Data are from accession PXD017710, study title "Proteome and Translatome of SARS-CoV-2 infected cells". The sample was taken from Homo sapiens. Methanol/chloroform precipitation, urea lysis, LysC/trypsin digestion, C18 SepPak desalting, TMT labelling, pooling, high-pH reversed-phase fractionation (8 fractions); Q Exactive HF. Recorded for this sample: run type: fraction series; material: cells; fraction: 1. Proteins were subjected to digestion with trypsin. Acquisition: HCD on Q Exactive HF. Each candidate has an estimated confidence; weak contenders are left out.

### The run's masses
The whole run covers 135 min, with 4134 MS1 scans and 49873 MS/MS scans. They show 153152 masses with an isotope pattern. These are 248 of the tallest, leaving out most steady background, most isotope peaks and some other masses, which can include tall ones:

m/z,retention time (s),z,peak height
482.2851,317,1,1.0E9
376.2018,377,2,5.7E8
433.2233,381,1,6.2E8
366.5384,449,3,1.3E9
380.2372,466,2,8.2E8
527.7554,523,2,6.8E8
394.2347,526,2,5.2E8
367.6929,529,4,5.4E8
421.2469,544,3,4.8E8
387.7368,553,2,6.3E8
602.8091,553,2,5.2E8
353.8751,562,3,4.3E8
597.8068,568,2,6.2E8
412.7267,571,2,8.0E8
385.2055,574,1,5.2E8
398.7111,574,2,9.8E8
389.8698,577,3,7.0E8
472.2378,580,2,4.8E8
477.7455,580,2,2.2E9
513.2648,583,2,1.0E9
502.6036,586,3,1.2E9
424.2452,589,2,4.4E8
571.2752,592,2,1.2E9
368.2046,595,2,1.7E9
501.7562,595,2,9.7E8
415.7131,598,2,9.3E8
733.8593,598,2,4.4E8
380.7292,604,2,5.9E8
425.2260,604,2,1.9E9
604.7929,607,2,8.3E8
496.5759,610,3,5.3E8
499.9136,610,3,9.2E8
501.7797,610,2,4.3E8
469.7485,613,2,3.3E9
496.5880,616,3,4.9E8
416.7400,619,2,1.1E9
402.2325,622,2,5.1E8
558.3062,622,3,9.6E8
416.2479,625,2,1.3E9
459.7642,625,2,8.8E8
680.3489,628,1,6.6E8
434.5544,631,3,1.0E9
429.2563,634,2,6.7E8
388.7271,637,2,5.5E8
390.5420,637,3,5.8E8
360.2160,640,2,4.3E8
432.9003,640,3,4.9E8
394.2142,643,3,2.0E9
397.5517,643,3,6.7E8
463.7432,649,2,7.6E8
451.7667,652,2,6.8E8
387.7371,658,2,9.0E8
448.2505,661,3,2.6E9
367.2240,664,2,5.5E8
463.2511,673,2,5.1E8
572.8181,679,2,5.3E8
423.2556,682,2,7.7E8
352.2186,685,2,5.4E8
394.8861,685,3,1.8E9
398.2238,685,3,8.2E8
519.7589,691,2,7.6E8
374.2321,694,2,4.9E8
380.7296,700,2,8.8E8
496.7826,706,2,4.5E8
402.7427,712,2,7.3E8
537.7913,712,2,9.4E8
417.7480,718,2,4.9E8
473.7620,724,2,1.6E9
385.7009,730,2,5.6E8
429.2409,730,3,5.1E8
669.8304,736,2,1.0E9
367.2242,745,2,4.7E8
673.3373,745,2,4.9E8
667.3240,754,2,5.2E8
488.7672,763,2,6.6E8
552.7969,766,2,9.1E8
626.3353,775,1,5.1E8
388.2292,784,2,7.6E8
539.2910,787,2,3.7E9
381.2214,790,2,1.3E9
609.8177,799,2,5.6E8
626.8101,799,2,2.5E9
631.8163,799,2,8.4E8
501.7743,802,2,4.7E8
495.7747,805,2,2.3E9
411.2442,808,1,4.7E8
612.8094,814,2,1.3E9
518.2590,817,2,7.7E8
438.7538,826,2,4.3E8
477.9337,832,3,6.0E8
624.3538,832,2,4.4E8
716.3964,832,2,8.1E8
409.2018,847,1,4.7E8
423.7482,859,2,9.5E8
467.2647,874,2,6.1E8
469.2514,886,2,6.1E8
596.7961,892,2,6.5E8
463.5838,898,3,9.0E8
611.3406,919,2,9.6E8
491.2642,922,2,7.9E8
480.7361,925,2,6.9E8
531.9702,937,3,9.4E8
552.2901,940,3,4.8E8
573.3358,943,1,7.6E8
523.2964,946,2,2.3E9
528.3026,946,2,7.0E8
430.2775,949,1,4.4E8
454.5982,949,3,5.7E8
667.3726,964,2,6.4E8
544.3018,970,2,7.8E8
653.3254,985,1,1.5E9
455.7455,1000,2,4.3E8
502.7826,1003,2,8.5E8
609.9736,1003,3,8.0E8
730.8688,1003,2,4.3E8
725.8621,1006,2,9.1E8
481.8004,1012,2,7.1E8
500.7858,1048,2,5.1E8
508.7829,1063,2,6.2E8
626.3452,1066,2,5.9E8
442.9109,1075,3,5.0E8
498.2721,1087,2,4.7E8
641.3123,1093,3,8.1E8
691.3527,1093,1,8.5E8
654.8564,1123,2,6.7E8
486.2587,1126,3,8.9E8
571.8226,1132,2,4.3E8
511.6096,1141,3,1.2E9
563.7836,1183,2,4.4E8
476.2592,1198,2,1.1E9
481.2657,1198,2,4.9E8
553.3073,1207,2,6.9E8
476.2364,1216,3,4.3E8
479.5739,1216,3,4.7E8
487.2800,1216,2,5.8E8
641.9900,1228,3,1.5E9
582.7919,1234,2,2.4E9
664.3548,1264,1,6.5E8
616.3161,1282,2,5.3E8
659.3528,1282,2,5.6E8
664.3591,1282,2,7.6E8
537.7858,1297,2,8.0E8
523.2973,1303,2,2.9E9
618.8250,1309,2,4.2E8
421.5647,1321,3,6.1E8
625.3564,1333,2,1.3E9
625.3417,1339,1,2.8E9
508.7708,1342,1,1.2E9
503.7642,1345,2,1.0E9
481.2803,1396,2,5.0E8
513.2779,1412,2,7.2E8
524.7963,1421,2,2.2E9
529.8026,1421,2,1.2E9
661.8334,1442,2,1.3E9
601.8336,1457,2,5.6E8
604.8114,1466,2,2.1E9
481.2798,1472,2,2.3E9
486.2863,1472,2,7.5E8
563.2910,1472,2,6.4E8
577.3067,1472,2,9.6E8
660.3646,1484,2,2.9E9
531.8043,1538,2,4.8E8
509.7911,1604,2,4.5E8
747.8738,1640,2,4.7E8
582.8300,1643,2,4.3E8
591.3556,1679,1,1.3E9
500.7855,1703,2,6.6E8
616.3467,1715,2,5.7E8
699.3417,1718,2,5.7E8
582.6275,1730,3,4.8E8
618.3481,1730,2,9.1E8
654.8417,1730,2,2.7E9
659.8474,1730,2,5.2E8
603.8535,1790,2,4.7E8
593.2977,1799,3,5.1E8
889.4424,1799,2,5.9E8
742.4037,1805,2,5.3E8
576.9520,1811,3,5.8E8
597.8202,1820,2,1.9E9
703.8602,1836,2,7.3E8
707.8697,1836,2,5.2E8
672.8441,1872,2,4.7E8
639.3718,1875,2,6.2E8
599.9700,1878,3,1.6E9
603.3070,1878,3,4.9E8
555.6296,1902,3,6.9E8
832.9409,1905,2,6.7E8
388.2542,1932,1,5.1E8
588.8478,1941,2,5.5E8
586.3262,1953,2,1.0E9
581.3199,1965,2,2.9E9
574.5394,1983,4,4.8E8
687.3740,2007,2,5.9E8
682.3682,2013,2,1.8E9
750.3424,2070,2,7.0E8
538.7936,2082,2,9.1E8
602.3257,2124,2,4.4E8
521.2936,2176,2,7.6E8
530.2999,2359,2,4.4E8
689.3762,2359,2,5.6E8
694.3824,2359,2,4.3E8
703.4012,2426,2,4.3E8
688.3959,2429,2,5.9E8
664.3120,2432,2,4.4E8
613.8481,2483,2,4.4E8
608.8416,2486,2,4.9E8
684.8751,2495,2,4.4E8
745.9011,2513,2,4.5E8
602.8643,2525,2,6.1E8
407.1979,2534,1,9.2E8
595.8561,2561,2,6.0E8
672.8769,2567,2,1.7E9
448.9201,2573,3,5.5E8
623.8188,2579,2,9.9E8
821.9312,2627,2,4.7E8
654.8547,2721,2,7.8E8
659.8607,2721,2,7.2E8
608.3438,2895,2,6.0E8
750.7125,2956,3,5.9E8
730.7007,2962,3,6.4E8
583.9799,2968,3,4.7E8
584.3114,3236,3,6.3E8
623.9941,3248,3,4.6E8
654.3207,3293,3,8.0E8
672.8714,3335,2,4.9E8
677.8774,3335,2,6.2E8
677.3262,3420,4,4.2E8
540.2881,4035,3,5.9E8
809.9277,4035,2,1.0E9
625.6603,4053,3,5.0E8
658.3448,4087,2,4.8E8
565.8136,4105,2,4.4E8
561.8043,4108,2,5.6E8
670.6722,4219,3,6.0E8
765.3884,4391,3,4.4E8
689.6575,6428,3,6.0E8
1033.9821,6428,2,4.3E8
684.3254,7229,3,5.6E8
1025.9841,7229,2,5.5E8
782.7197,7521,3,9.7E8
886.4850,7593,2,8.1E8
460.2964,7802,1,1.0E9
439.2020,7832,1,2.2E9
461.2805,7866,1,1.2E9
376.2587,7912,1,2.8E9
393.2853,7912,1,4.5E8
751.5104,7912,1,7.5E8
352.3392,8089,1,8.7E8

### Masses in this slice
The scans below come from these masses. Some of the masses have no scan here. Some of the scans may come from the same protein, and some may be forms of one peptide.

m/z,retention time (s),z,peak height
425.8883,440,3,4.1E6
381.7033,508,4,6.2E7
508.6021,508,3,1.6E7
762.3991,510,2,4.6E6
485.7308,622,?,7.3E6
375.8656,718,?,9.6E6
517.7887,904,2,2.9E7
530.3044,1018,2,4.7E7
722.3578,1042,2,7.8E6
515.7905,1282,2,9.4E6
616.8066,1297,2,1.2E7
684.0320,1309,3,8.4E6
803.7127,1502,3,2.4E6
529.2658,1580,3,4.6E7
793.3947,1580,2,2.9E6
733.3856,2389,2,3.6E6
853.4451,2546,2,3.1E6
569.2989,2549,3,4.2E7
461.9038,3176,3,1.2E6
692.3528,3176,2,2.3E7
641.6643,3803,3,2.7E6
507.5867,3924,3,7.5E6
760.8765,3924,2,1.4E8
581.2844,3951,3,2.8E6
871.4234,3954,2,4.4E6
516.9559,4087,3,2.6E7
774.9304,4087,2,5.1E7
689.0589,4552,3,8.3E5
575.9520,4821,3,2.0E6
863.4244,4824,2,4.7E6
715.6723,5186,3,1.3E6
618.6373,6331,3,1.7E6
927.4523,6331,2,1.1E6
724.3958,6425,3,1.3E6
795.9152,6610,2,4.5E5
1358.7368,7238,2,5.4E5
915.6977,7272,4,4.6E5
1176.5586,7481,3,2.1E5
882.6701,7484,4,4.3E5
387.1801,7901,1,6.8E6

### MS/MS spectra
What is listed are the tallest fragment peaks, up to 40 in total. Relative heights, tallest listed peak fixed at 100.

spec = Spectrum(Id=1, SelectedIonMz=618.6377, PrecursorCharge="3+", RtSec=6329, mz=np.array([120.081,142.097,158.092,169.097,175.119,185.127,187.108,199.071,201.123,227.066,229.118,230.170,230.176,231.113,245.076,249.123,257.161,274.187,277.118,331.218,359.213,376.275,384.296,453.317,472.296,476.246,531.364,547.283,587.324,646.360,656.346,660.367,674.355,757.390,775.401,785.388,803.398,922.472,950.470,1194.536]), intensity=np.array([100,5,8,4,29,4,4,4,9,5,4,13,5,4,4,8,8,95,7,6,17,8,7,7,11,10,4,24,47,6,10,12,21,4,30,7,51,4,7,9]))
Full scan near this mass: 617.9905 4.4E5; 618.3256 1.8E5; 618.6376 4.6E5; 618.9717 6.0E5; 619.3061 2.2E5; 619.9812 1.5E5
Proposed peptide: (+229.16)-ELDSEFEDLASDVR
Chance of being right: 0.99
Protein: PDZ domain-containing protein 8 (PDZD8, Q8NEN9)
Fragment annotation:
immonium F: 120.081
y1-NH3: 158.092
y1: 175.119
int. LA: 185.127
int. LD-CO: 201.123
int. ED-H2O: 227.066
int. LD: 229.118
intact tag: 230.170
int. ED: 245.076
int. EF-CO: 249.123
y2-NH3: 257.161
y2: 274.187
int. EF: 277.118
a1: 331.218
b1: 359.213
b2: 472.296
y4: 476.246
y5: 547.283
b3: 587.324
a4: 646.360
b4-H2O: 656.346
y6: 660.367
b4: 674.355
y7-H2O: 757.390
y7: 775.401
b5-H2O: 785.388
b5: 803.398
a6: 922.472
b6: 950.470
b8: 1194.536

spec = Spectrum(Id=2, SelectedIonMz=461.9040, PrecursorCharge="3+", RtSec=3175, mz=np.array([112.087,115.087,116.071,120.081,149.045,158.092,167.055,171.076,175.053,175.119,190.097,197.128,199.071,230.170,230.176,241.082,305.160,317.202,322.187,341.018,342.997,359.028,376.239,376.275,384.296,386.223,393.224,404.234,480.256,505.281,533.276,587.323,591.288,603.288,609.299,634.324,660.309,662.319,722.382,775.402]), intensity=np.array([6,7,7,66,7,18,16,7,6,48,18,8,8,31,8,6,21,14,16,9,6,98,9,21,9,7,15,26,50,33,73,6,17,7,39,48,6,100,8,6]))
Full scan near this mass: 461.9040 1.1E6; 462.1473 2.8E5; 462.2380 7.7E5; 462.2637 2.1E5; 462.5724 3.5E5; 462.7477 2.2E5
Proposed peptide: (+229.16)-SSEEIESAFR
Chance of being right: 0.99
Protein: Spectrin alpha chain, non-erythrocytic 1 (SPTAN1, Q13813)
Fragment annotation:
immonium R-NH3: 112.087
immonium F: 120.081
y1-NH3: 158.092
y1: 175.119
intact tag: 230.170
y2-NH3: 305.160
b1: 317.202
y2: 322.187
a2: 376.239
b2-H2O: 386.223
y3: 393.224
b2: 404.234
y4: 480.256
a3: 505.281
b3: 533.276
y5-H2O: 591.288
y5: 609.299
a4: 634.324
b4: 662.319
y6: 722.382
b5: 775.402

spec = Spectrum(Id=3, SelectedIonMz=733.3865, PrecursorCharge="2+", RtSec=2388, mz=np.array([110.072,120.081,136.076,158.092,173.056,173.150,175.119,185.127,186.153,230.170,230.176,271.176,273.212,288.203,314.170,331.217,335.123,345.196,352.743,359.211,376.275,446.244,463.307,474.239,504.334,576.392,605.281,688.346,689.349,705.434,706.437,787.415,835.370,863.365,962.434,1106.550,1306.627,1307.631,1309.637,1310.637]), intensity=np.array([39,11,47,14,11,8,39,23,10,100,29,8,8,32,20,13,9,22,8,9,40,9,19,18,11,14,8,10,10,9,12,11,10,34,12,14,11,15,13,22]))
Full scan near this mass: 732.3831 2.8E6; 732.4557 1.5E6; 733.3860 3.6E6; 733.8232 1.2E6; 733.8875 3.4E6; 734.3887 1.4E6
Proposed peptide: (+229.16)-DEMEEVQK(+229.16)
Chance of being right: 0.99
Protein: Mitochondrial ribonuclease P catalytic subunit (PRORP, O15091)
Fragment annotation:
intact tag: 230.170
b1: 345.196
y1: 376.275
a2: 446.244
b2: 474.239
y2: 504.334
b3: 605.281
a5: 835.370
b5: 863.365
b6: 962.434

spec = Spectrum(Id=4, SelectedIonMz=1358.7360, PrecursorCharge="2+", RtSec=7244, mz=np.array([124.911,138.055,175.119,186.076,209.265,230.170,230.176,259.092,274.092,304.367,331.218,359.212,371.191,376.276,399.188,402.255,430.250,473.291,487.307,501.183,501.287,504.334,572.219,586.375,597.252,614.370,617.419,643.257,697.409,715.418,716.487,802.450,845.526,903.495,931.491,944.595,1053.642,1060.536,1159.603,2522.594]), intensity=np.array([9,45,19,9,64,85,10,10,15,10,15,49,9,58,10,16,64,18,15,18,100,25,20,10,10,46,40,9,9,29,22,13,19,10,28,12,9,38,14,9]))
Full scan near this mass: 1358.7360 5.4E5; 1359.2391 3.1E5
Proposed peptide: (+229.16)-EAALTSEEVGADLEQVEVLQK(+229.16)
Chance of being right: 0.99
Protein: Spectrin alpha chain, non-erythrocytic 1 (SPTAN1, Q13813)
Fragment annotation:
intact tag: 230.170
int. EE: 259.092
a1: 331.218
b1: 359.212
int. LEQ: 371.191
y1: 376.276
a2: 402.255
b2: 430.250
a3: 473.291
y2-NH3: 487.307
b3: 501.287
y2: 504.334
a4: 586.375
b4: 614.370
y3: 617.419
b5-H2O: 697.409
b5: 715.418
y4: 716.487
b6: 802.450
y5: 845.526
a7: 903.495
b7: 931.491
y6: 944.595
b8: 1060.536
b9: 1159.603

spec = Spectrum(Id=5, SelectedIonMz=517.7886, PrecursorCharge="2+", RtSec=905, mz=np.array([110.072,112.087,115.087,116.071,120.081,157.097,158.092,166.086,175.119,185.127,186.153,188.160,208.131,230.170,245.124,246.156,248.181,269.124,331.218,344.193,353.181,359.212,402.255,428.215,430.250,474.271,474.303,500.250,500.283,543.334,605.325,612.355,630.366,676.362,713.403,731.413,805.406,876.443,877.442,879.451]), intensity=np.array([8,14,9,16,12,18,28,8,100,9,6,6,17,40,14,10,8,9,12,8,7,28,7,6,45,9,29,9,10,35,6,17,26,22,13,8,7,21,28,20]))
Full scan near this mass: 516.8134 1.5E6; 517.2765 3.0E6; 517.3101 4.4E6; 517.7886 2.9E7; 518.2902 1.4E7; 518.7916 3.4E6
Proposed peptide: (+229.16)-EALSTER
Chance of being right: 0.99
Protein: Protein kinase C delta type (PRKCD, Q05655) (or a close relative)
Fragment annotation:
immonium R-NH3: 112.087
y1-NH3: 158.092
y1: 175.119
int. AL: 185.127
intact tag: 230.170
a1: 331.218
b1: 359.212
a2: 402.255
b2: 430.250
b3: 543.334
y5: 605.325
b4-H2O: 612.355
b4: 630.366
y6: 676.362
b5-H2O: 713.403
b5: 731.413

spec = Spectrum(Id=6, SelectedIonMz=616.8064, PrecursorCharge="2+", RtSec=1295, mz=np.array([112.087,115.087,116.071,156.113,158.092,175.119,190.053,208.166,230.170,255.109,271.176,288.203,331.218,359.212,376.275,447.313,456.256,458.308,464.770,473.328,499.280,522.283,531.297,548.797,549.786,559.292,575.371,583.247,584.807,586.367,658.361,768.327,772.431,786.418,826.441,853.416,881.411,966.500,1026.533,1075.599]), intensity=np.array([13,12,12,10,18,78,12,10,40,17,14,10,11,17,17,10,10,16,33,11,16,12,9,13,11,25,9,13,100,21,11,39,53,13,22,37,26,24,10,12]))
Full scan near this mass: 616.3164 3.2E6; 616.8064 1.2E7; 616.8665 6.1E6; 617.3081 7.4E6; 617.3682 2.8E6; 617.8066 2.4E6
Proposed peptide: (+42.01)-M(+15.99)DRGEQGLLR
Chance of being right: 0.99
Protein: Isoform 2 of Tumor protein D52 (TPD52, P55327-2) (or a close relative)
Fragment annotation:
immonium R-NH3: 112.087
y1-NH3: 158.092
y1: 175.119
b1: 190.053
y2-NH3: 271.176
y2: 288.203
y8-NH3++: 456.256
y4: 458.308
y8++: 464.770
y9++: 522.283
b5-CH4SO: 583.247
precursor-CH4SO++: 584.807
y5: 586.367
b7-CH4SO: 768.327
y7: 772.431
b8-CH4SO: 881.411
y9-NH3: 1026.533

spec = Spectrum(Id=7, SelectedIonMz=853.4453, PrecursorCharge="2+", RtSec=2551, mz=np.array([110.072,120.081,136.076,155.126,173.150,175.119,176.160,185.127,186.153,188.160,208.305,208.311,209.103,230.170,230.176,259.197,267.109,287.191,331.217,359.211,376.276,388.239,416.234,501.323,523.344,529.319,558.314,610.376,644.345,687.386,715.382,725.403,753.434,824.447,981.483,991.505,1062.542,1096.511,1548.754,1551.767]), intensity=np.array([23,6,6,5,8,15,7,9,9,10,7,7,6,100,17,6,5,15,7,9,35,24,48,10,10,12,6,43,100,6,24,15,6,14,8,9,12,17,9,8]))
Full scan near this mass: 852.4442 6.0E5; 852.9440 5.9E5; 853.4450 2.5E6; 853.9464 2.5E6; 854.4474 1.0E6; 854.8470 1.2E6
Proposed peptide: (+229.16)-GEIDAHEDSFK(+229.16)
Chance of being right: 0.99
Protein: Spectrin alpha chain, non-erythrocytic 1 (SPTAN1, Q13813)
Fragment annotation:
immonium H: 110.072
immonium F: 120.081
int. AH: 209.103
intact tag: 230.170
a1: 259.197
int. HE: 267.109
b1: 287.191
y1: 376.276
a2: 388.239
b2: 416.234
a3: 501.323
y2: 523.344
b3: 529.319
y3: 610.376
b4: 644.345
a5: 687.386
b5: 715.382
y4: 725.403
b7: 981.483
y6: 991.505
y7: 1062.542
b8: 1096.511

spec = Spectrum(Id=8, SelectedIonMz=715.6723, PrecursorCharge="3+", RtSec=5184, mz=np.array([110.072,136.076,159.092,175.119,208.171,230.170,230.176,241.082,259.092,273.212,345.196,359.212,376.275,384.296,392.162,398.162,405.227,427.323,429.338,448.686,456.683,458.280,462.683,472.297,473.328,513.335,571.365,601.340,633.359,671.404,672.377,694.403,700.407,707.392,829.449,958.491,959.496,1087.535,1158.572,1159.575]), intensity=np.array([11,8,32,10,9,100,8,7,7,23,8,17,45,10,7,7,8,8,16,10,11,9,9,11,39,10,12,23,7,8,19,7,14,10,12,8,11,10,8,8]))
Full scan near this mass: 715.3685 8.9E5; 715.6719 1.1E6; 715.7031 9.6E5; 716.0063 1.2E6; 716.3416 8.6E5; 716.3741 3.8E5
Proposed peptide: no peptide assigned

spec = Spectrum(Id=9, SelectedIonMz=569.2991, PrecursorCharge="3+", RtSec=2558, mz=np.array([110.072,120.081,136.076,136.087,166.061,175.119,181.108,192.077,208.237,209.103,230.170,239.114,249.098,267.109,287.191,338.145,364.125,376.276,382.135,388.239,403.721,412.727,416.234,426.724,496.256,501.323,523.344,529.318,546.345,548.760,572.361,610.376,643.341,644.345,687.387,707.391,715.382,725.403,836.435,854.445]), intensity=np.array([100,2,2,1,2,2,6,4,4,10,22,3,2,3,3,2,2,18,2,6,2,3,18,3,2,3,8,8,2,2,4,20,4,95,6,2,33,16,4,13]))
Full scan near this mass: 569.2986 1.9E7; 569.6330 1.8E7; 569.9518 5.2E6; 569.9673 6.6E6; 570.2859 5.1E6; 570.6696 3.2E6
Same neutral mass as scan 7, at another charge and at about the same time. Shared peaks include that scan's b2, b3, b4, b5, y1, y2, y3 and y4.
Proposed peptide: (+229.16)-GEIDAHEDSFK(+229.16)
Chance of being right: 0.99
Protein: Spectrin alpha chain, non-erythrocytic 1 (SPTAN1, Q13813)
Fragment annotation:
immonium H: 110.072
immonium F: 120.081
int. AH-CO: 181.108
int. AH: 209.103
intact tag: 230.170
int. HE-CO: 239.114
int. HE-H2O: 249.098
int. HE: 267.109
b1: 287.191
int. AHE: 338.145
int. HED-H2O: 364.125
y1: 376.276
int. HED: 382.135
a2: 388.239
b2: 416.234
b6++: 426.724
y6++: 496.256
a3: 501.323
y2: 523.344
b3: 529.318
b8++: 548.760
y3: 610.376
b4: 644.345
a5: 687.387
y4-H2O: 707.391
b5: 715.382
y4: 725.403
y5-H2O: 836.435
y5: 854.445

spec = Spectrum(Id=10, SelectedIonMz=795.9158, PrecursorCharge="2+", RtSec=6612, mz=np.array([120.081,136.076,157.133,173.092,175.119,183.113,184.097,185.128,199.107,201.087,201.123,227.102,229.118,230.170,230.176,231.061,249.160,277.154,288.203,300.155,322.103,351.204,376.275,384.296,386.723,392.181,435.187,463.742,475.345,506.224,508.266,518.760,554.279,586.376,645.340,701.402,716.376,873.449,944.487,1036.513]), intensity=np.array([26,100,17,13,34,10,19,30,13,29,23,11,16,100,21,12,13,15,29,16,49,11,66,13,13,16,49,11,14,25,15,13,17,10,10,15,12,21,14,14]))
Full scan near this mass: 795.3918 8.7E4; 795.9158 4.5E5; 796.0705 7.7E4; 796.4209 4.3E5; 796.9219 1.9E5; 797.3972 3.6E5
Proposed peptide: no peptide assigned

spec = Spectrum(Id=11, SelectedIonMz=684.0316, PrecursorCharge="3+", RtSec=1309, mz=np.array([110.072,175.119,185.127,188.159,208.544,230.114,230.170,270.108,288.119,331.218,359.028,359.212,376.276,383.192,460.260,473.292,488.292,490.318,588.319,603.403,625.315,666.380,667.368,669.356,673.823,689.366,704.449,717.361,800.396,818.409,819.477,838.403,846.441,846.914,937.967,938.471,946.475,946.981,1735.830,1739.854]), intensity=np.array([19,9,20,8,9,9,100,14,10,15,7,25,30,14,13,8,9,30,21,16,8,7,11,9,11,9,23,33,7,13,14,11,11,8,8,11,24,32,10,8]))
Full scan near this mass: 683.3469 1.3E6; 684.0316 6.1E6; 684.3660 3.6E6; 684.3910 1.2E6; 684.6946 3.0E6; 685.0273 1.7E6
Proposed peptide: (+229.16)-ETQETQERDTLNK(+229.16)
Chance of being right: 0.99
Protein: Translation initiation factor IF-3, mitochondrial (MTIF3, Q9H2K0)
Fragment annotation:
int. TQ: 230.114
intact tag: 230.170
a1: 331.218
b1: 359.212
y1: 376.276
b2: 460.260
y2-NH3: 473.292
y6++: 488.292
y2: 490.318
b3: 588.319
y3: 603.403
y9++: 667.368
b9++: 673.823
a4: 689.366
y4: 704.449
b4: 717.361
b5-H2O: 800.396
b5: 818.409
y5: 819.477
y12++: 846.441
b6: 946.475

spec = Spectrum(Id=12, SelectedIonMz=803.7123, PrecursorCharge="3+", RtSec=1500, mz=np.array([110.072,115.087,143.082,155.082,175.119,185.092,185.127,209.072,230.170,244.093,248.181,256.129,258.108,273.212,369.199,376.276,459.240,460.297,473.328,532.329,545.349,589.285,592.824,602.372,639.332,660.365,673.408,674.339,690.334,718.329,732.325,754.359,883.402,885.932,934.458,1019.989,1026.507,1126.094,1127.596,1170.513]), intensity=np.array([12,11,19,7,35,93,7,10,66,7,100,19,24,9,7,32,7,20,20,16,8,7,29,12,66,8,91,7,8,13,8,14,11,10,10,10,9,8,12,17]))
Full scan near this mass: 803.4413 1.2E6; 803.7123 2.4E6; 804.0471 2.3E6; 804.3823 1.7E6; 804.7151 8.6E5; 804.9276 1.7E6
Proposed peptide: none found

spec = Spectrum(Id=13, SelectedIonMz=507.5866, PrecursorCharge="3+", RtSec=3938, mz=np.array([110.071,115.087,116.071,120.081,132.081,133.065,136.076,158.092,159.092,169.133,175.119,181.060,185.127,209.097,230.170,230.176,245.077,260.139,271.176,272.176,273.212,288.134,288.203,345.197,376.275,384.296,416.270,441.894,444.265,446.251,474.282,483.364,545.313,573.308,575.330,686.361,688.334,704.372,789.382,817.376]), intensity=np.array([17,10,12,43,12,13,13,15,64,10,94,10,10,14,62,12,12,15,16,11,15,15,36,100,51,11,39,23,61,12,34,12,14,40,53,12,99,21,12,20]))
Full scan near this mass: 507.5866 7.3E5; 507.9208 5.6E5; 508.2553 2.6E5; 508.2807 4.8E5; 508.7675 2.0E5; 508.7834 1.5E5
Proposed peptide: (+229.16)-DVEDEETWIR
Chance of being right: 0.99
Protein: Spectrin alpha chain, non-erythrocytic 1 (SPTAN1, Q13813)
Fragment annotation:
y1-NH3: 158.092
immonium W: 159.092
y1: 175.119
intact tag: 230.170
int. ED: 245.077
int. TW-CO: 260.139
y2-NH3: 271.176
int. TW: 288.134
y2: 288.203
b1: 345.197
a2: 416.270
b2: 444.265
y3: 474.282
a3: 545.313
b3: 573.308
y4: 575.330
y5-H2O: 686.361
b4: 688.334
y5: 704.372
a5: 789.382
b5: 817.376

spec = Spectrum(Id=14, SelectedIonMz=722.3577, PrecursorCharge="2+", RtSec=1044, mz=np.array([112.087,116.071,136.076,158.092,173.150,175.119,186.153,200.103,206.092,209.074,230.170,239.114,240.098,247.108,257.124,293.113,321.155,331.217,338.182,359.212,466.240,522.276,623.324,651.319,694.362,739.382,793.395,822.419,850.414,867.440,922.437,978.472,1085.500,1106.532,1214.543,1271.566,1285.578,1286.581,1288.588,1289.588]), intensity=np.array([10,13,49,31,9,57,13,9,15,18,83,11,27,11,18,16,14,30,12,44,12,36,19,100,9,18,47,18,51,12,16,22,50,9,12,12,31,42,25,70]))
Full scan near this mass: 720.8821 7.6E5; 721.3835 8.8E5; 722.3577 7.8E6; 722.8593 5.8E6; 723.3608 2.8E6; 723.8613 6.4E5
Proposed peptide: (+229.16)-EYEAQQQYR
Chance of being right: 0.99
Protein: ATP-binding cassette sub-family F member 3 (ABCF3, Q9NUQ8)
Fragment annotation:
immonium R-NH3: 112.087
immonium Y: 136.076
y1-NH3: 158.092
y1: 175.119
int. AQ: 200.103
intact tag: 230.170
int. QQ: 257.124
int. YE: 293.113
y2-NH3: 321.155
a1: 331.217
y2: 338.182
b1: 359.212
y3: 466.240
b2: 522.276
a3: 623.324
b3: 651.319
y6: 793.395
a5: 822.419
b5: 850.414
y7: 922.437
b6: 978.472
y8: 1085.500
b7: 1106.532

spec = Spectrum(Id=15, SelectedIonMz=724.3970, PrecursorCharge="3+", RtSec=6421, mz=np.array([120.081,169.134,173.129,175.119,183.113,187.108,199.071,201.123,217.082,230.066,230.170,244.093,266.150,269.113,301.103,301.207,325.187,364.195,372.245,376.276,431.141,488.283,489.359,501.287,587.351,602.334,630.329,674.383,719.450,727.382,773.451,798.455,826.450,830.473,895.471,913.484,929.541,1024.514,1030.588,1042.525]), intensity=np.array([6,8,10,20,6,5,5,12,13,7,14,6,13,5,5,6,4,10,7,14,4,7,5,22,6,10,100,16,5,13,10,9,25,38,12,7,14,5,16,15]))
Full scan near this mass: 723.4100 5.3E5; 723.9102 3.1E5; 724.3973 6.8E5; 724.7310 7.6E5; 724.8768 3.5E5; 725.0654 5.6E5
Proposed peptide: (+229.16)-AAEEPVSEVTVGVSVLAER
Chance of being right: 0.99
Protein: Protein kinase C delta type (PRKCD, Q05655)
Fragment annotation:
int. VT-CO: 173.129
y1: 175.119
int. VT-H2O: 183.113
int. VS: 187.108
int. SE-H2O: 199.071
int. VT: 201.123
int. SE: 217.082
intact tag: 230.170
b1: 301.207
b2: 372.245
y4: 488.283
b3: 501.287
y5: 587.351
a4: 602.334
b4: 630.329
y6: 674.383
b5: 727.382
y7: 773.451
a6: 798.455
b6: 826.450
y8: 830.473
b7-H2O: 895.471
b7: 913.484
y9: 929.541
b8-H2O: 1024.514
y10: 1030.588
b8: 1042.525

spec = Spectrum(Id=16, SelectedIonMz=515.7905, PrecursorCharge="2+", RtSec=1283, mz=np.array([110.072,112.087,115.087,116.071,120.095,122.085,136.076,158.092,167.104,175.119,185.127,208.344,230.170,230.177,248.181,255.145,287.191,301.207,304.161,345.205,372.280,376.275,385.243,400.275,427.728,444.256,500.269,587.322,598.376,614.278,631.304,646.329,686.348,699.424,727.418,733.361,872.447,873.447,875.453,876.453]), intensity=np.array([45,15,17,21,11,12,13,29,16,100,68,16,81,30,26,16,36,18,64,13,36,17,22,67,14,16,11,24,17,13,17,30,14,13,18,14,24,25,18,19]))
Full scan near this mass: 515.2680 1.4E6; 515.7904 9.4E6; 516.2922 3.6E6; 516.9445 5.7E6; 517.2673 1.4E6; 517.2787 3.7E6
Proposed peptide: (+229.16)-GLPTEER
Chance of being right: 0.99
Protein: PDZ domain-containing protein 8 (PDZD8, Q8NEN9)
Fragment annotation:
immonium R-NH3: 112.087
y1-NH3: 158.092
y1: 175.119
intact tag: 230.170
b1: 287.191
y2: 304.161
a2: 372.280
b2: 400.275
b4: 598.376
y5-NH3: 614.278
y5: 631.304
a5: 699.424
b5: 727.418

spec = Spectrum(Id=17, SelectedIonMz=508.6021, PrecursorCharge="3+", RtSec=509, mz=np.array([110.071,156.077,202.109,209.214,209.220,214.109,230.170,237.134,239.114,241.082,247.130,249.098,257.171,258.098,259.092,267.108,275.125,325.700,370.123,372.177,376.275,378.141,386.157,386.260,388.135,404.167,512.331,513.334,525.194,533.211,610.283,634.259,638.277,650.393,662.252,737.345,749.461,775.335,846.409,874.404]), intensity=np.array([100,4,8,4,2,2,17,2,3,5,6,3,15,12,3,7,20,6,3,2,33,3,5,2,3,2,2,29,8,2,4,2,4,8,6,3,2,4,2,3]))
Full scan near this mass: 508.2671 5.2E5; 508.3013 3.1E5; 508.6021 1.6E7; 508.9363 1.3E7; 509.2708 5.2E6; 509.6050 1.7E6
Proposed peptide: HHEEEIVHHK(+229.16)
Chance of being right: 0.99
Protein: ATPase inhibitor, mitochondrial (ATP5IF1, Q9UII2)
Fragment annotation:
immonium H: 110.071
intact tag: 230.170
int. VH: 237.134
int. EE-H2O: 241.082
a2: 247.130
y2++: 257.171
int. EE: 259.092
b4++: 267.108
b2: 275.125
y3++: 325.700
int. EEE-H2O: 370.123
int. EEI: 372.177
y1: 376.275
b3-H2O: 386.157
int. EEE: 388.135
b3: 404.167
y2: 513.334
int. HEEE: 525.194
b4: 533.211
a5: 634.259
y3: 650.393
b5: 662.252
y4: 749.461
b6: 775.335
a7: 846.409
b7: 874.404

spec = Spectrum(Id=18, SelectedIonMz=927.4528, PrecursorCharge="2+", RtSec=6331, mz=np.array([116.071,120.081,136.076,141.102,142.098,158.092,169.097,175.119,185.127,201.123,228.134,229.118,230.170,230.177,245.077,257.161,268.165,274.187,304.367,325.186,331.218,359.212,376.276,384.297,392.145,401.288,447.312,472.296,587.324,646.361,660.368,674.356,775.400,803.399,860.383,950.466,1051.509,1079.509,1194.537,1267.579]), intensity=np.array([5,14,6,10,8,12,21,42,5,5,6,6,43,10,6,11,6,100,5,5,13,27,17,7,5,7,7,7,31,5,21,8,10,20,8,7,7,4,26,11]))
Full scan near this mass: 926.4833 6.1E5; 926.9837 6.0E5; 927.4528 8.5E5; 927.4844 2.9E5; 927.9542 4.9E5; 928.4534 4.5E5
Same neutral mass as scan 1, at another charge and at about the same time. Recurring here: that scan's b4, b5, b6, b8, y1, y2, y6 and y7.
Proposed peptide: (+229.16)-ELDSEFEDLASDVR
Chance of being right: 0.99
Protein: PDZ domain-containing protein 8 (PDZD8, Q8NEN9)
Fragment annotation:
immonium F: 120.081
y1-NH3: 158.092
y1: 175.119
int. LA: 185.127
int. LD-CO: 201.123
int. LD: 229.118
intact tag: 230.170
int. ED: 245.077
y2-NH3: 257.161
y2: 274.187
a1: 331.218
b1: 359.212
int. FED: 392.145
b2: 472.296
b3: 587.324
a4: 646.361
y6: 660.368
b4: 674.356
y7: 775.400
b5: 803.399
b6: 950.466
y9: 1051.509
b7: 1079.509
b8: 1194.537
y11: 1267.579

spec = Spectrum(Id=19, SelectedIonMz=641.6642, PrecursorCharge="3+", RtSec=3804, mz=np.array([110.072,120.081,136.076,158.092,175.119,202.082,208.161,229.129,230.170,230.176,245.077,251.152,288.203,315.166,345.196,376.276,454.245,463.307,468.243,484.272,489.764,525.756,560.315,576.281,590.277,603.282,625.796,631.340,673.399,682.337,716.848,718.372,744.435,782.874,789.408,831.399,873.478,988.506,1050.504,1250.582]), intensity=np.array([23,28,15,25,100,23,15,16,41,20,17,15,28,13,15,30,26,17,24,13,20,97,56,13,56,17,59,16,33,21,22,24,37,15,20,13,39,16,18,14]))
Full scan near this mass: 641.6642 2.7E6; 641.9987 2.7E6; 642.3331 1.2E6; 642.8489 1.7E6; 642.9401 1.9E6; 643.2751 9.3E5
Proposed peptide: (+229.16)-DRFSAEDEALSNIAR
Chance of being right: 0.99
Protein: Leucine-rich repeat flightless-interacting protein 2 (LRRFIP2, Q9Y608)
Fragment annotation:
immonium F: 120.081
y1-NH3: 158.092
y1: 175.119
int. SN: 202.082
y2-NH3: 229.129
intact tag: 230.170
int. ED: 245.077
b2++: 251.152
int. LSN: 315.166
b1: 345.196
b6++: 468.243
b2-NH3: 484.272
b7++: 525.756
y5: 560.315
b8++: 590.277
b9++: 625.796
b3-NH3: 631.340
y6: 673.399
b10++: 682.337
b11-H2O++: 716.848
b4-NH3: 718.372
y7: 744.435
b12++: 782.874
b5-NH3: 789.408
y8: 873.478
y9: 988.506
b7: 1050.504
b9: 1250.582

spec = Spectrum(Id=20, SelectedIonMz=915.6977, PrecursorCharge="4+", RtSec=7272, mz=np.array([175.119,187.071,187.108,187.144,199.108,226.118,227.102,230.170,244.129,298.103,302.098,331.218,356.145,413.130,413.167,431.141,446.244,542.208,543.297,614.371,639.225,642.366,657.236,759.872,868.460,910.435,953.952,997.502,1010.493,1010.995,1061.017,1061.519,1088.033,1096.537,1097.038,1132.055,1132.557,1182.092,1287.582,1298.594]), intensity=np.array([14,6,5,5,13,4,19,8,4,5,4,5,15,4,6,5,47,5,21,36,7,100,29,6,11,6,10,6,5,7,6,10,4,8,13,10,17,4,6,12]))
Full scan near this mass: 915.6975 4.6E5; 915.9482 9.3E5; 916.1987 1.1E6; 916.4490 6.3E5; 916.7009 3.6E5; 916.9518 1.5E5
Proposed peptide: (+229.16)-TDPVPEEGEDVAATISATETLSEEEQEELRR
Chance of being right: 0.99
Protein: Isoform 2 of Tumor protein D52 (TPD52, P55327-2) (or a close relative)
Fragment annotation:
y1: 175.119
int. EG: 187.071
int. PE-CO: 199.108
int. AAT-H2O: 226.118
int. PE: 227.102
intact tag: 230.170
int. AAT: 244.129
int. GED: 302.098
b1: 331.218
int. PEE: 356.145
int. PEEG: 413.167
int. EGED: 431.141
b2: 446.244
int. PEEGE: 542.208
b3: 543.297
a4: 614.371
b4: 642.366
int. PEEGED: 657.236
y12++: 759.872
b6: 868.460
y15++: 910.435
y16++: 953.952
b7: 997.502
y17++: 1010.493
y17++ 13C: 1010.995
y18++: 1061.017
y18++ 13C: 1061.519
y19-NH3++: 1088.033
y19++: 1096.537
y19++ 13C: 1097.038
y20++: 1132.055
y20++ 13C: 1132.557
y10-NH3: 1287.582
b10: 1298.594

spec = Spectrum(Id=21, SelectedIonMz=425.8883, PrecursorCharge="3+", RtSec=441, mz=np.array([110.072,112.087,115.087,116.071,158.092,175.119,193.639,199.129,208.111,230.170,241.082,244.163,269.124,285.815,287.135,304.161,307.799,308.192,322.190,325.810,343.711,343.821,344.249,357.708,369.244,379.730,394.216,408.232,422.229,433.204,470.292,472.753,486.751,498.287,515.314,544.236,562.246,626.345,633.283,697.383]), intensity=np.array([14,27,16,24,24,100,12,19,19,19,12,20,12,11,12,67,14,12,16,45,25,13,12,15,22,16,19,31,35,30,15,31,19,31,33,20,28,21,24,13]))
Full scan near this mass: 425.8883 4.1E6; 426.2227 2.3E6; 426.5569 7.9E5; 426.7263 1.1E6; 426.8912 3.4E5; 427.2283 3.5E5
Proposed peptide: (+229.16)-REQAEEER
Chance of being right: 0.99
Protein: ATPase inhibitor, mitochondrial (ATP5IF1, Q9UII2)
Fragment annotation:
immonium R-NH3: 112.087
y1-NH3: 158.092
y1: 175.119
b1++: 193.639
intact tag: 230.170
y2-NH3: 287.135
y2: 304.161
b3++: 322.190
b4++: 357.708
b5++: 422.229
y3: 433.204
b6++: 486.751
b2-NH3: 498.287
b2: 515.314
y4-H2O: 544.236
y4: 562.246
b3-NH3: 626.345
y5: 633.283
b4-NH3: 697.383

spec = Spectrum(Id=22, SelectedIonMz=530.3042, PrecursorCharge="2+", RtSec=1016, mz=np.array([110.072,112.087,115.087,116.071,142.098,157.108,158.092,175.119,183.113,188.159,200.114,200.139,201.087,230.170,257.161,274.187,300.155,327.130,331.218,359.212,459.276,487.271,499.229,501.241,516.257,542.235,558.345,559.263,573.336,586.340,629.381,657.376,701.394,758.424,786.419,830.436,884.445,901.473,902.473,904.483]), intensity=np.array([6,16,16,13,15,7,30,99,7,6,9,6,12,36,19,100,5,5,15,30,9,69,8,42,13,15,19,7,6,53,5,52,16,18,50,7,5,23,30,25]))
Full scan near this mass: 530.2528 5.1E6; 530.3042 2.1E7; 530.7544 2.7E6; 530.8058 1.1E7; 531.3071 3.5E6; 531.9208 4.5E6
Proposed peptide: (+229.16)-EQVAEVR
Chance of being right: 0.99
Protein: Apolipoprotein E (APOE, P02649)
Fragment annotation:
immonium R-NH3: 112.087
y1-H2O: 157.108
y1-NH3: 158.092
y1: 175.119
int. AE: 201.087
intact tag: 230.170
y2-NH3: 257.161
y2: 274.187
int. VAE: 300.155
a1: 331.218
b1: 359.212
a2: 459.276
b2: 487.271
a3: 558.345
y5: 573.336
b3: 586.340
a4: 629.381
b4: 657.376
y6: 701.394
a5: 758.424
b5: 786.419

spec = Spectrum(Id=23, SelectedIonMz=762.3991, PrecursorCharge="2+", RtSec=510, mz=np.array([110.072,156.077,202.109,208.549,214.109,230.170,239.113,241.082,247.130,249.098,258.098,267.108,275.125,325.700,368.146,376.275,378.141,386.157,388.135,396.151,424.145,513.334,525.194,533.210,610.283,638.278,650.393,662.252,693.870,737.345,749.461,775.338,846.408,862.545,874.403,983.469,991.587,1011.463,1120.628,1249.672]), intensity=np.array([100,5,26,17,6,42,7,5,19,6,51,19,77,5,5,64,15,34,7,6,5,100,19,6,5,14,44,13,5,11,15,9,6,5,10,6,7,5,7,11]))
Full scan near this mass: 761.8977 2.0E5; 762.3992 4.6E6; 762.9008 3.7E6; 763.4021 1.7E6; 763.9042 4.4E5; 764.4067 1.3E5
Same neutral mass as scan 17, at another charge and at about the same time. The peaks in common include that scan's b4, b5, b6, b7, y1, y2, y3 and y4.
Proposed peptide: HHEEEIVHHK(+229.16)
Chance of being right: 0.99
Protein: ATPase inhibitor, mitochondrial (ATP5IF1, Q9UII2)
Fragment annotation:
immonium H: 110.072
intact tag: 230.170
int. HE-CO: 239.113
a2: 247.130
int. HE-H2O: 249.098
int. HE: 267.108
b2: 275.125
y1: 376.275
int. HEE-H2O: 378.141
b3-H2O: 386.157
int. EEE: 388.135
int. HEE: 396.151
y2: 513.334
int. HEEE: 525.194
b4: 533.210
y3: 650.393
b5: 662.252
y9++: 693.870
y4: 749.461
b6: 775.338
a7: 846.408
y5: 862.545
b7: 874.403
a8: 983.469
y6: 991.587
b8: 1011.463
y7: 1120.628
y8: 1249.672

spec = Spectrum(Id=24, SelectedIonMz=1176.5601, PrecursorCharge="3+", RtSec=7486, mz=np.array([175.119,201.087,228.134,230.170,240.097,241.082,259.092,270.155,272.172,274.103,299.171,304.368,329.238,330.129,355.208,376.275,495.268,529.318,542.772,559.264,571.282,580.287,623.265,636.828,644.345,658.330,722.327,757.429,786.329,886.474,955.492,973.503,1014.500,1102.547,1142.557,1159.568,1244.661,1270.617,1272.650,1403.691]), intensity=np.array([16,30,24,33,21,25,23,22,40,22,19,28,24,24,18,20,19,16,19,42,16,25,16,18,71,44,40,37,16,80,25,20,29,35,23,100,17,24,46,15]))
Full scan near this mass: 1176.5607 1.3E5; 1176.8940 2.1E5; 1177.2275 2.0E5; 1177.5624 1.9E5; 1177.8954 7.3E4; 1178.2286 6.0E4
Proposed peptide: (+229.16)-VAEDLESEGLMAEEVQAVQQQEVYGM(+15.99)M(+15.99)PR
Chance of being right: 0.99
Protein: Spectrin alpha chain, non-erythrocytic 1 (SPTAN1, Q13813)
Fragment annotation:
y1: 175.119
int. AE: 201.087
int. VQ: 228.134
intact tag: 230.170
int. EE-H2O: 241.082
int. EE: 259.092
y2: 272.172
int. SEG: 274.103
int. VQA: 299.171
b1: 329.238
int. AEE: 330.129
y3-CH4SO: 355.208
b3: 529.318
y5-CH4SO: 559.264
y5: 623.265
b4: 644.345
y6-CH4SO: 722.327
b5: 757.429
y6: 786.329
b6: 886.474
b7-H2O: 955.492
b7: 973.503
b8: 1102.547
b9: 1159.568
a10: 1244.661
b10: 1272.650
b11: 1403.691

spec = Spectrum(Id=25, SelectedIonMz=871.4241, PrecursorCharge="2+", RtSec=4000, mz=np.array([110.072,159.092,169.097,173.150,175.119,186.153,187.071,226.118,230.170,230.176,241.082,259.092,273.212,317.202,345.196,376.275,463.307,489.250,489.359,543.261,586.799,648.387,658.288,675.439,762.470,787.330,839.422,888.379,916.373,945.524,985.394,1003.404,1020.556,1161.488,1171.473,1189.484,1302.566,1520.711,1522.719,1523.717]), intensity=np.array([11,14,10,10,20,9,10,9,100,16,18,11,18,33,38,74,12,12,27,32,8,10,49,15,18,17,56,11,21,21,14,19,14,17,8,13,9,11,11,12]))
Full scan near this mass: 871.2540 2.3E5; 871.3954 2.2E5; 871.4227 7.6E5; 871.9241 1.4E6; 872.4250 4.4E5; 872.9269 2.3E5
Proposed peptide: (+229.16)-DM(+15.99)DDEESWIK(+229.16)
Chance of being right: 0.99
Protein: Spectrin alpha chain, non-erythrocytic 1 (SPTAN1, Q13813)
Fragment annotation:
immonium W: 159.092
intact tag: 230.170
a1: 317.202
b1: 345.196
y1: 376.275
y2: 489.359
b3-CH4SO: 543.261
b4-CH4SO: 658.288
y3: 675.439
y4: 762.470
b5-CH4SO: 787.330
precursor-CH4SO++: 839.422
b6-CH4SO: 916.373
b7-CH4SO: 1003.404
y6: 1020.556
b8-CH4SO: 1189.484
b9-CH4SO: 1302.566

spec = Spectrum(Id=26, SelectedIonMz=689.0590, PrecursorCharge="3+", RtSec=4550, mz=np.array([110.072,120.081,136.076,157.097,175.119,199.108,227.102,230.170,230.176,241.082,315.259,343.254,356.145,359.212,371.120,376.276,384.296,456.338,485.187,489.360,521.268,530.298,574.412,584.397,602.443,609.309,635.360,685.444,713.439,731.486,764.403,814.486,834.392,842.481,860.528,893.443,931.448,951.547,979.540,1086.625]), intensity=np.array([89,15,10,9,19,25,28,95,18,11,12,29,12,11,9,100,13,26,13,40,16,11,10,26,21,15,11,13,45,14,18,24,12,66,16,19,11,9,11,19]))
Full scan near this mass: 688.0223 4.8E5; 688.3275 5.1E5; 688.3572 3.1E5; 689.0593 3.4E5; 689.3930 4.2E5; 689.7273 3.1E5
Proposed peptide: (+229.16)-LIQEQ(+0.98)HPEEELIK(+229.16)
Chance of being right: 0.99
Protein: Spectrin alpha chain, non-erythrocytic 1 (SPTAN1, Q13813)
Fragment annotation:
immonium H: 110.072
int. PE-CO: 199.108
int. PE: 227.102
intact tag: 230.170
a1: 315.259
b1: 343.254
int. PEE: 356.145
y1: 376.276
b2: 456.338
int. PEEE: 485.187
y2: 489.360
b3: 584.397
y3: 602.443
a4: 685.444
b4: 713.439
y4: 731.486
a5: 814.486
b5: 842.481
y5: 860.528
a6: 951.547
b6: 979.540
y7: 1086.625

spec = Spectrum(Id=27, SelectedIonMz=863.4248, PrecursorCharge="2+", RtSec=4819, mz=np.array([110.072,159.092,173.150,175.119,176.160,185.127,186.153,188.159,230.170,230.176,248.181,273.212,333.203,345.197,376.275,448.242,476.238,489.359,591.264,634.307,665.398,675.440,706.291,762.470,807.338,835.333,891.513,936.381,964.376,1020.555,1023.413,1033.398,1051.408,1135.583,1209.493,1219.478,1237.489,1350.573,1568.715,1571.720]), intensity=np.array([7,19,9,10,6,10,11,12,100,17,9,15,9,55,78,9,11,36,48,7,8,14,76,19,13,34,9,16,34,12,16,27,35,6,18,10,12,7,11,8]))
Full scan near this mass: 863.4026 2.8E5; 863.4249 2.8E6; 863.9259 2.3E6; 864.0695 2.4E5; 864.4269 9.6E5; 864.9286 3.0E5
Relative to scan 25, this peptide measures about 16.00 Da lighter. The peaks in common include scan 25's b1, y1, y2, y3, y4 and y6.
Proposed peptide: (+229.16)-DMDDEESWIK(+229.16)
Chance of being right: 0.99
Protein: Spectrin alpha chain, non-erythrocytic 1 (SPTAN1, Q13813)
Fragment annotation:
immonium W: 159.092
intact tag: 230.170
b1: 345.197
y1: 376.275
a2: 448.242
b2: 476.238
y2: 489.359
b3: 591.264
y3: 675.440
b4: 706.291
y4: 762.470
a5: 807.338
b5: 835.333
y5: 891.513
a6: 936.381
b6: 964.376
y6: 1020.555
a7: 1023.413
b7-H2O: 1033.398
b7: 1051.408
y7: 1135.583
a8: 1209.493
b8-H2O: 1219.478
b8: 1237.489
b9: 1350.573

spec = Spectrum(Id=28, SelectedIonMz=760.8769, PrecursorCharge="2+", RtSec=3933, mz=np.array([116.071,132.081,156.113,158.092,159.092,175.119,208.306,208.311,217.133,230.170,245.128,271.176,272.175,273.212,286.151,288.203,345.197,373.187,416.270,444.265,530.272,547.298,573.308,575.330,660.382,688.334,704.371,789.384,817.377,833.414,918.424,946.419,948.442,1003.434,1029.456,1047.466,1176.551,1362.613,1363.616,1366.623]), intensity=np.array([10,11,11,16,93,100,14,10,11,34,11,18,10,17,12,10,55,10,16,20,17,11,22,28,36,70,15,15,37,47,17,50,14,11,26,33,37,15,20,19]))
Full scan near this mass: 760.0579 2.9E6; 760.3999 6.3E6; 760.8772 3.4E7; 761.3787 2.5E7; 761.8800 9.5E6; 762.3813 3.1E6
The same neutral mass as scan 13, in a different charge state and at about the same time. The peaks in common include scan 13's b2, b3, b4, b5, y1, y2, y4 and y5.
Proposed peptide: (+229.16)-DVEDEETWIR
Chance of being right: 0.99
Protein: Spectrin alpha chain, non-erythrocytic 1 (SPTAN1, Q13813)
Fragment annotation:
y1-NH3: 158.092
immonium W: 159.092
y1: 175.119
intact tag: 230.170
y2-NH3: 271.176
y2: 288.203
b1: 345.197
a2: 416.270
b2: 444.265
b3: 573.308
y4: 575.330
b4: 688.334
y5: 704.371
a5: 789.384
b5: 817.377
y6: 833.414
a6: 918.424
b6: 946.419
y7: 948.442
b7-H2O: 1029.456
b7: 1047.466
y9: 1176.551

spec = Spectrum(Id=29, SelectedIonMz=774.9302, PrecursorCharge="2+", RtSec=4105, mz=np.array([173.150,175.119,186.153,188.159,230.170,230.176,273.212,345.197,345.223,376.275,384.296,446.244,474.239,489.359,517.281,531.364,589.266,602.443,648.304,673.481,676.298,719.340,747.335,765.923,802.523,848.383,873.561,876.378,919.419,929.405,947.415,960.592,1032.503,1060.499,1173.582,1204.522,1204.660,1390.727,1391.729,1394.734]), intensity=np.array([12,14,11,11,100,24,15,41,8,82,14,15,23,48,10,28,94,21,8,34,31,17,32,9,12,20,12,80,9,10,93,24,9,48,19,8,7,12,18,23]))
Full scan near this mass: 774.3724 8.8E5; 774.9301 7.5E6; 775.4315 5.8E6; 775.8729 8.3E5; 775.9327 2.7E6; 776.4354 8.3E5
Proposed peptide: (+229.16)-DEDSAEALLK(+229.16)
Chance of being right: 0.99
Protein: Spectrin alpha chain, non-erythrocytic 1 (SPTAN1, Q13813)
Fragment annotation:
intact tag: 230.170
b1: 345.197
y1: 376.275
a2: 446.244
b2: 474.239
y2: 489.359
b3: 589.266
y3: 602.443
a4: 648.304
y4: 673.481
b4: 676.298
a5: 719.340
b5: 747.335
precursor-H2O++: 765.923
y5: 802.523
a6: 848.383
y6: 873.561
b6: 876.378
a7: 919.419
b7-H2O: 929.405
b7: 947.415
y7: 960.592
a8: 1032.503
b8: 1060.499
b9: 1173.582
y9: 1204.660

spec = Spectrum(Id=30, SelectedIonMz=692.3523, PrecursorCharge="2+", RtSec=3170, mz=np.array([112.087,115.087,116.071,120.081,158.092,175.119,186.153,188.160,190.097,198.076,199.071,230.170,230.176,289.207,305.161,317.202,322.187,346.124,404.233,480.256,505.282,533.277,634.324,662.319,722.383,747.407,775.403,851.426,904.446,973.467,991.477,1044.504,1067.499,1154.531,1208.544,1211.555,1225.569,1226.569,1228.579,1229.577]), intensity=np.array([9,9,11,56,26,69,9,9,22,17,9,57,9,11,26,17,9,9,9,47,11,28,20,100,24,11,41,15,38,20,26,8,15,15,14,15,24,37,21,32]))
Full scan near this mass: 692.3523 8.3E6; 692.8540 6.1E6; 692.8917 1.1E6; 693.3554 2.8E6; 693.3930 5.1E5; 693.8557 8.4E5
Same neutral mass as scan 2, in a different charge state and at about the same time. The peaks in common include scan 2's b2, b3, b4, b5, y1, y2, y4 and y6.
Proposed peptide: (+229.16)-SSEEIESAFR
Chance of being right: 0.99
Protein: Spectrin alpha chain, non-erythrocytic 1 (SPTAN1, Q13813)
Fragment annotation:
immonium R-NH3: 112.087
immonium F: 120.081
y1-NH3: 158.092
y1: 175.119
intact tag: 230.170
a1: 289.207
y2-NH3: 305.161
b1: 317.202
y2: 322.187
int. SEE: 346.124
b2: 404.233
y4: 480.256
a3: 505.282
b3: 533.277
a4: 634.324
b4: 662.319
y6: 722.383
a5: 747.407
b5: 775.403
y7: 851.426
b6: 904.446
b7-H2O: 973.467
b7: 991.477
b8-H2O: 1044.504
y9: 1067.499

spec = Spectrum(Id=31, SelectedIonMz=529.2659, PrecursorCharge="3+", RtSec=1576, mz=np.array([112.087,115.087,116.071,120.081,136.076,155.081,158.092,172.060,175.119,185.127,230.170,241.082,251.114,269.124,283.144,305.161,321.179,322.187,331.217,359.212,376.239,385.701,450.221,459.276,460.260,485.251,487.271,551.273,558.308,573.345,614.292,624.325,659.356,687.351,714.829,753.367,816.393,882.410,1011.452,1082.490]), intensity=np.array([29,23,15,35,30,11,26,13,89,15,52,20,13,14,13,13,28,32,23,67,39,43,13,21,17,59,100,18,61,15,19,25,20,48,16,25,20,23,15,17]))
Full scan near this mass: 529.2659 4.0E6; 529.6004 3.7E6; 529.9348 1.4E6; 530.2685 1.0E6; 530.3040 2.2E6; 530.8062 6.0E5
Proposed peptide: (+229.16)-EQAEEERYFR
Chance of being right: 0.99
Protein: ATPase inhibitor, mitochondrial (ATP5IF1, Q9UII2)
Fragment annotation:
immonium R-NH3: 112.087
immonium F: 120.081
immonium Y: 136.076
y1-NH3: 158.092
y1: 175.119
intact tag: 230.170
y2-NH3: 305.161
y4++: 321.179
y2: 322.187
a1: 331.217
b1: 359.212
y5++: 385.701
y6++: 450.221
a2: 459.276
y3: 485.251
b2: 487.271
b7++: 551.273
b3: 558.308
y9++: 614.292
y4-NH3: 624.325
a4: 659.356
b4: 687.351
y5-NH3: 753.367
b5: 816.393
y6-NH3: 882.410
y7-NH3: 1011.452
y8-NH3: 1082.490

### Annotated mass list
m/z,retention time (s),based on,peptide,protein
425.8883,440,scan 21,(+229.16)-REQAEEER,ATP5IF1
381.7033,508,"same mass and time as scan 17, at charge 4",HHEEEIVHHK(+229.16),ATP5IF1
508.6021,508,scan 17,HHEEEIVHHK(+229.16),ATP5IF1
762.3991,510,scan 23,HHEEEIVHHK(+229.16),ATP5IF1
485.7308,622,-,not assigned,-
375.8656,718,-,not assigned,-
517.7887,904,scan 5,(+229.16)-EALSTER,PRKCD (or a close relative)
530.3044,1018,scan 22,(+229.16)-EQVAEVR,APOE
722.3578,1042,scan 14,(+229.16)-EYEAQQQYR,ABCF3
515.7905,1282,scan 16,(+229.16)-GLPTEER,PDZD8
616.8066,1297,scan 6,(+42.01)-M(+15.99)DRGEQGLLR,TPD52 (or a close relative)
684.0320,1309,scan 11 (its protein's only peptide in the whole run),(+229.16)-ETQETQERDTLNK(+229.16),MTIF3 (rests on one peptide)
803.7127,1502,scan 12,not assigned,-
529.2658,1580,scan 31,(+229.16)-EQAEEERYFR,ATP5IF1
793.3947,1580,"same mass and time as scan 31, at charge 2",(+229.16)-EQAEEERYFR,ATP5IF1
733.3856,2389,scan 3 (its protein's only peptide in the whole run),(+229.16)-DEMEEVQK(+229.16),PRORP (rests on one peptide)
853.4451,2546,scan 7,(+229.16)-GEIDAHEDSFK(+229.16),SPTAN1
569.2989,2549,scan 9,(+229.16)-GEIDAHEDSFK(+229.16),SPTAN1
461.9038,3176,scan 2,(+229.16)-SSEEIESAFR,SPTAN1
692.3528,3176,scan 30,(+229.16)-SSEEIESAFR,SPTAN1
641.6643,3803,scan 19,(+229.16)-DRFSAEDEALSNIAR,LRRFIP2
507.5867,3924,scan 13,(+229.16)-DVEDEETWIR,SPTAN1
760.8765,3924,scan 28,(+229.16)-DVEDEETWIR,SPTAN1
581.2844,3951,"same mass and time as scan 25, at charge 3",(+229.16)-DM(+15.99)DDEESWIK(+229.16),SPTAN1
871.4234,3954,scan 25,(+229.16)-DM(+15.99)DDEESWIK(+229.16),SPTAN1
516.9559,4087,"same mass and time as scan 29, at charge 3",(+229.16)-DEDSAEALLK(+229.16),SPTAN1
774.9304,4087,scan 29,(+229.16)-DEDSAEALLK(+229.16),SPTAN1
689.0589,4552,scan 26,(+229.16)-LIQEQ(+0.98)HPEEELIK(+229.16),SPTAN1
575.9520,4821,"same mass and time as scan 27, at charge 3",(+229.16)-DMDDEESWIK(+229.16),SPTAN1
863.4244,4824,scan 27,(+229.16)-DMDDEESWIK(+229.16),SPTAN1
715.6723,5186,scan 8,not assigned,-
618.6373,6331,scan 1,(+229.16)-ELDSEFEDLASDVR,PDZD8
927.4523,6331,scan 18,(+229.16)-ELDSEFEDLASDVR,PDZD8
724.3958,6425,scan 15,(+229.16)-AAEEPVSEVTVGVSVLAER,PRKCD
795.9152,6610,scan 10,not assigned,-
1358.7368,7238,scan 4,(+229.16)-EAALTSEEVGADLEQVEVLQK(+229.16),SPTAN1
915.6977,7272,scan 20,(+229.16)-TDPVPEEGEDVAATISATETLSEEEQEELRR,TPD52 (or a close relative)
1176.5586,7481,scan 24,(+229.16)-VAEDLESEGLMAEEVQAVQQQEVYGM(+15.99)M(+15.99)PR,SPTAN1
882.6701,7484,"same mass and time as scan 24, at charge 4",(+229.16)-VAEDLESEGLMAEEVQAVQQQEVYGM(+15.99)M(+15.99)PR,SPTAN1
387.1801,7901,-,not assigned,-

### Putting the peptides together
- Scans 1, 16 and 18: 2 peptides of PDZ domain-containing protein 8 (PDZD8, Q8NEN9). These scans cover residues 493-506 and 1026-1032 of its 1154 residues.
- Scans 2, 4, 7, 9, 13, 24, 25, 26, 27, 28, 29 and 30: 8 peptides of Spectrin alpha chain, non-erythrocytic 1 (SPTAN1, Q13813). These scans cover residues 215-227, 408-418, 792-801, 921-930, 1111-1131, 1153-1181, 1772-1781 and 2405-2414 of its 2472 residues.
- Scans 5 and 15: 2 peptides of Protein kinase C delta type (PRKCD, Q05655). These scans cover residues 34-40 and 76-94 of its 676 residues. 1 of the peptides could also come from a close relative.
- Scans 6 and 20: 2 peptides of Isoform 2 of Tumor protein D52 (TPD52, P55327-2). These scans cover residues 1-41 of its 184 residues. Each could also come from a close relative.
- Scans 17, 21, 23 and 31: 3 peptides of ATPase inhibitor, mitochondrial (ATP5IF1, Q9UII2). These scans cover residues 50-60 and 73-82 of its 106 residues.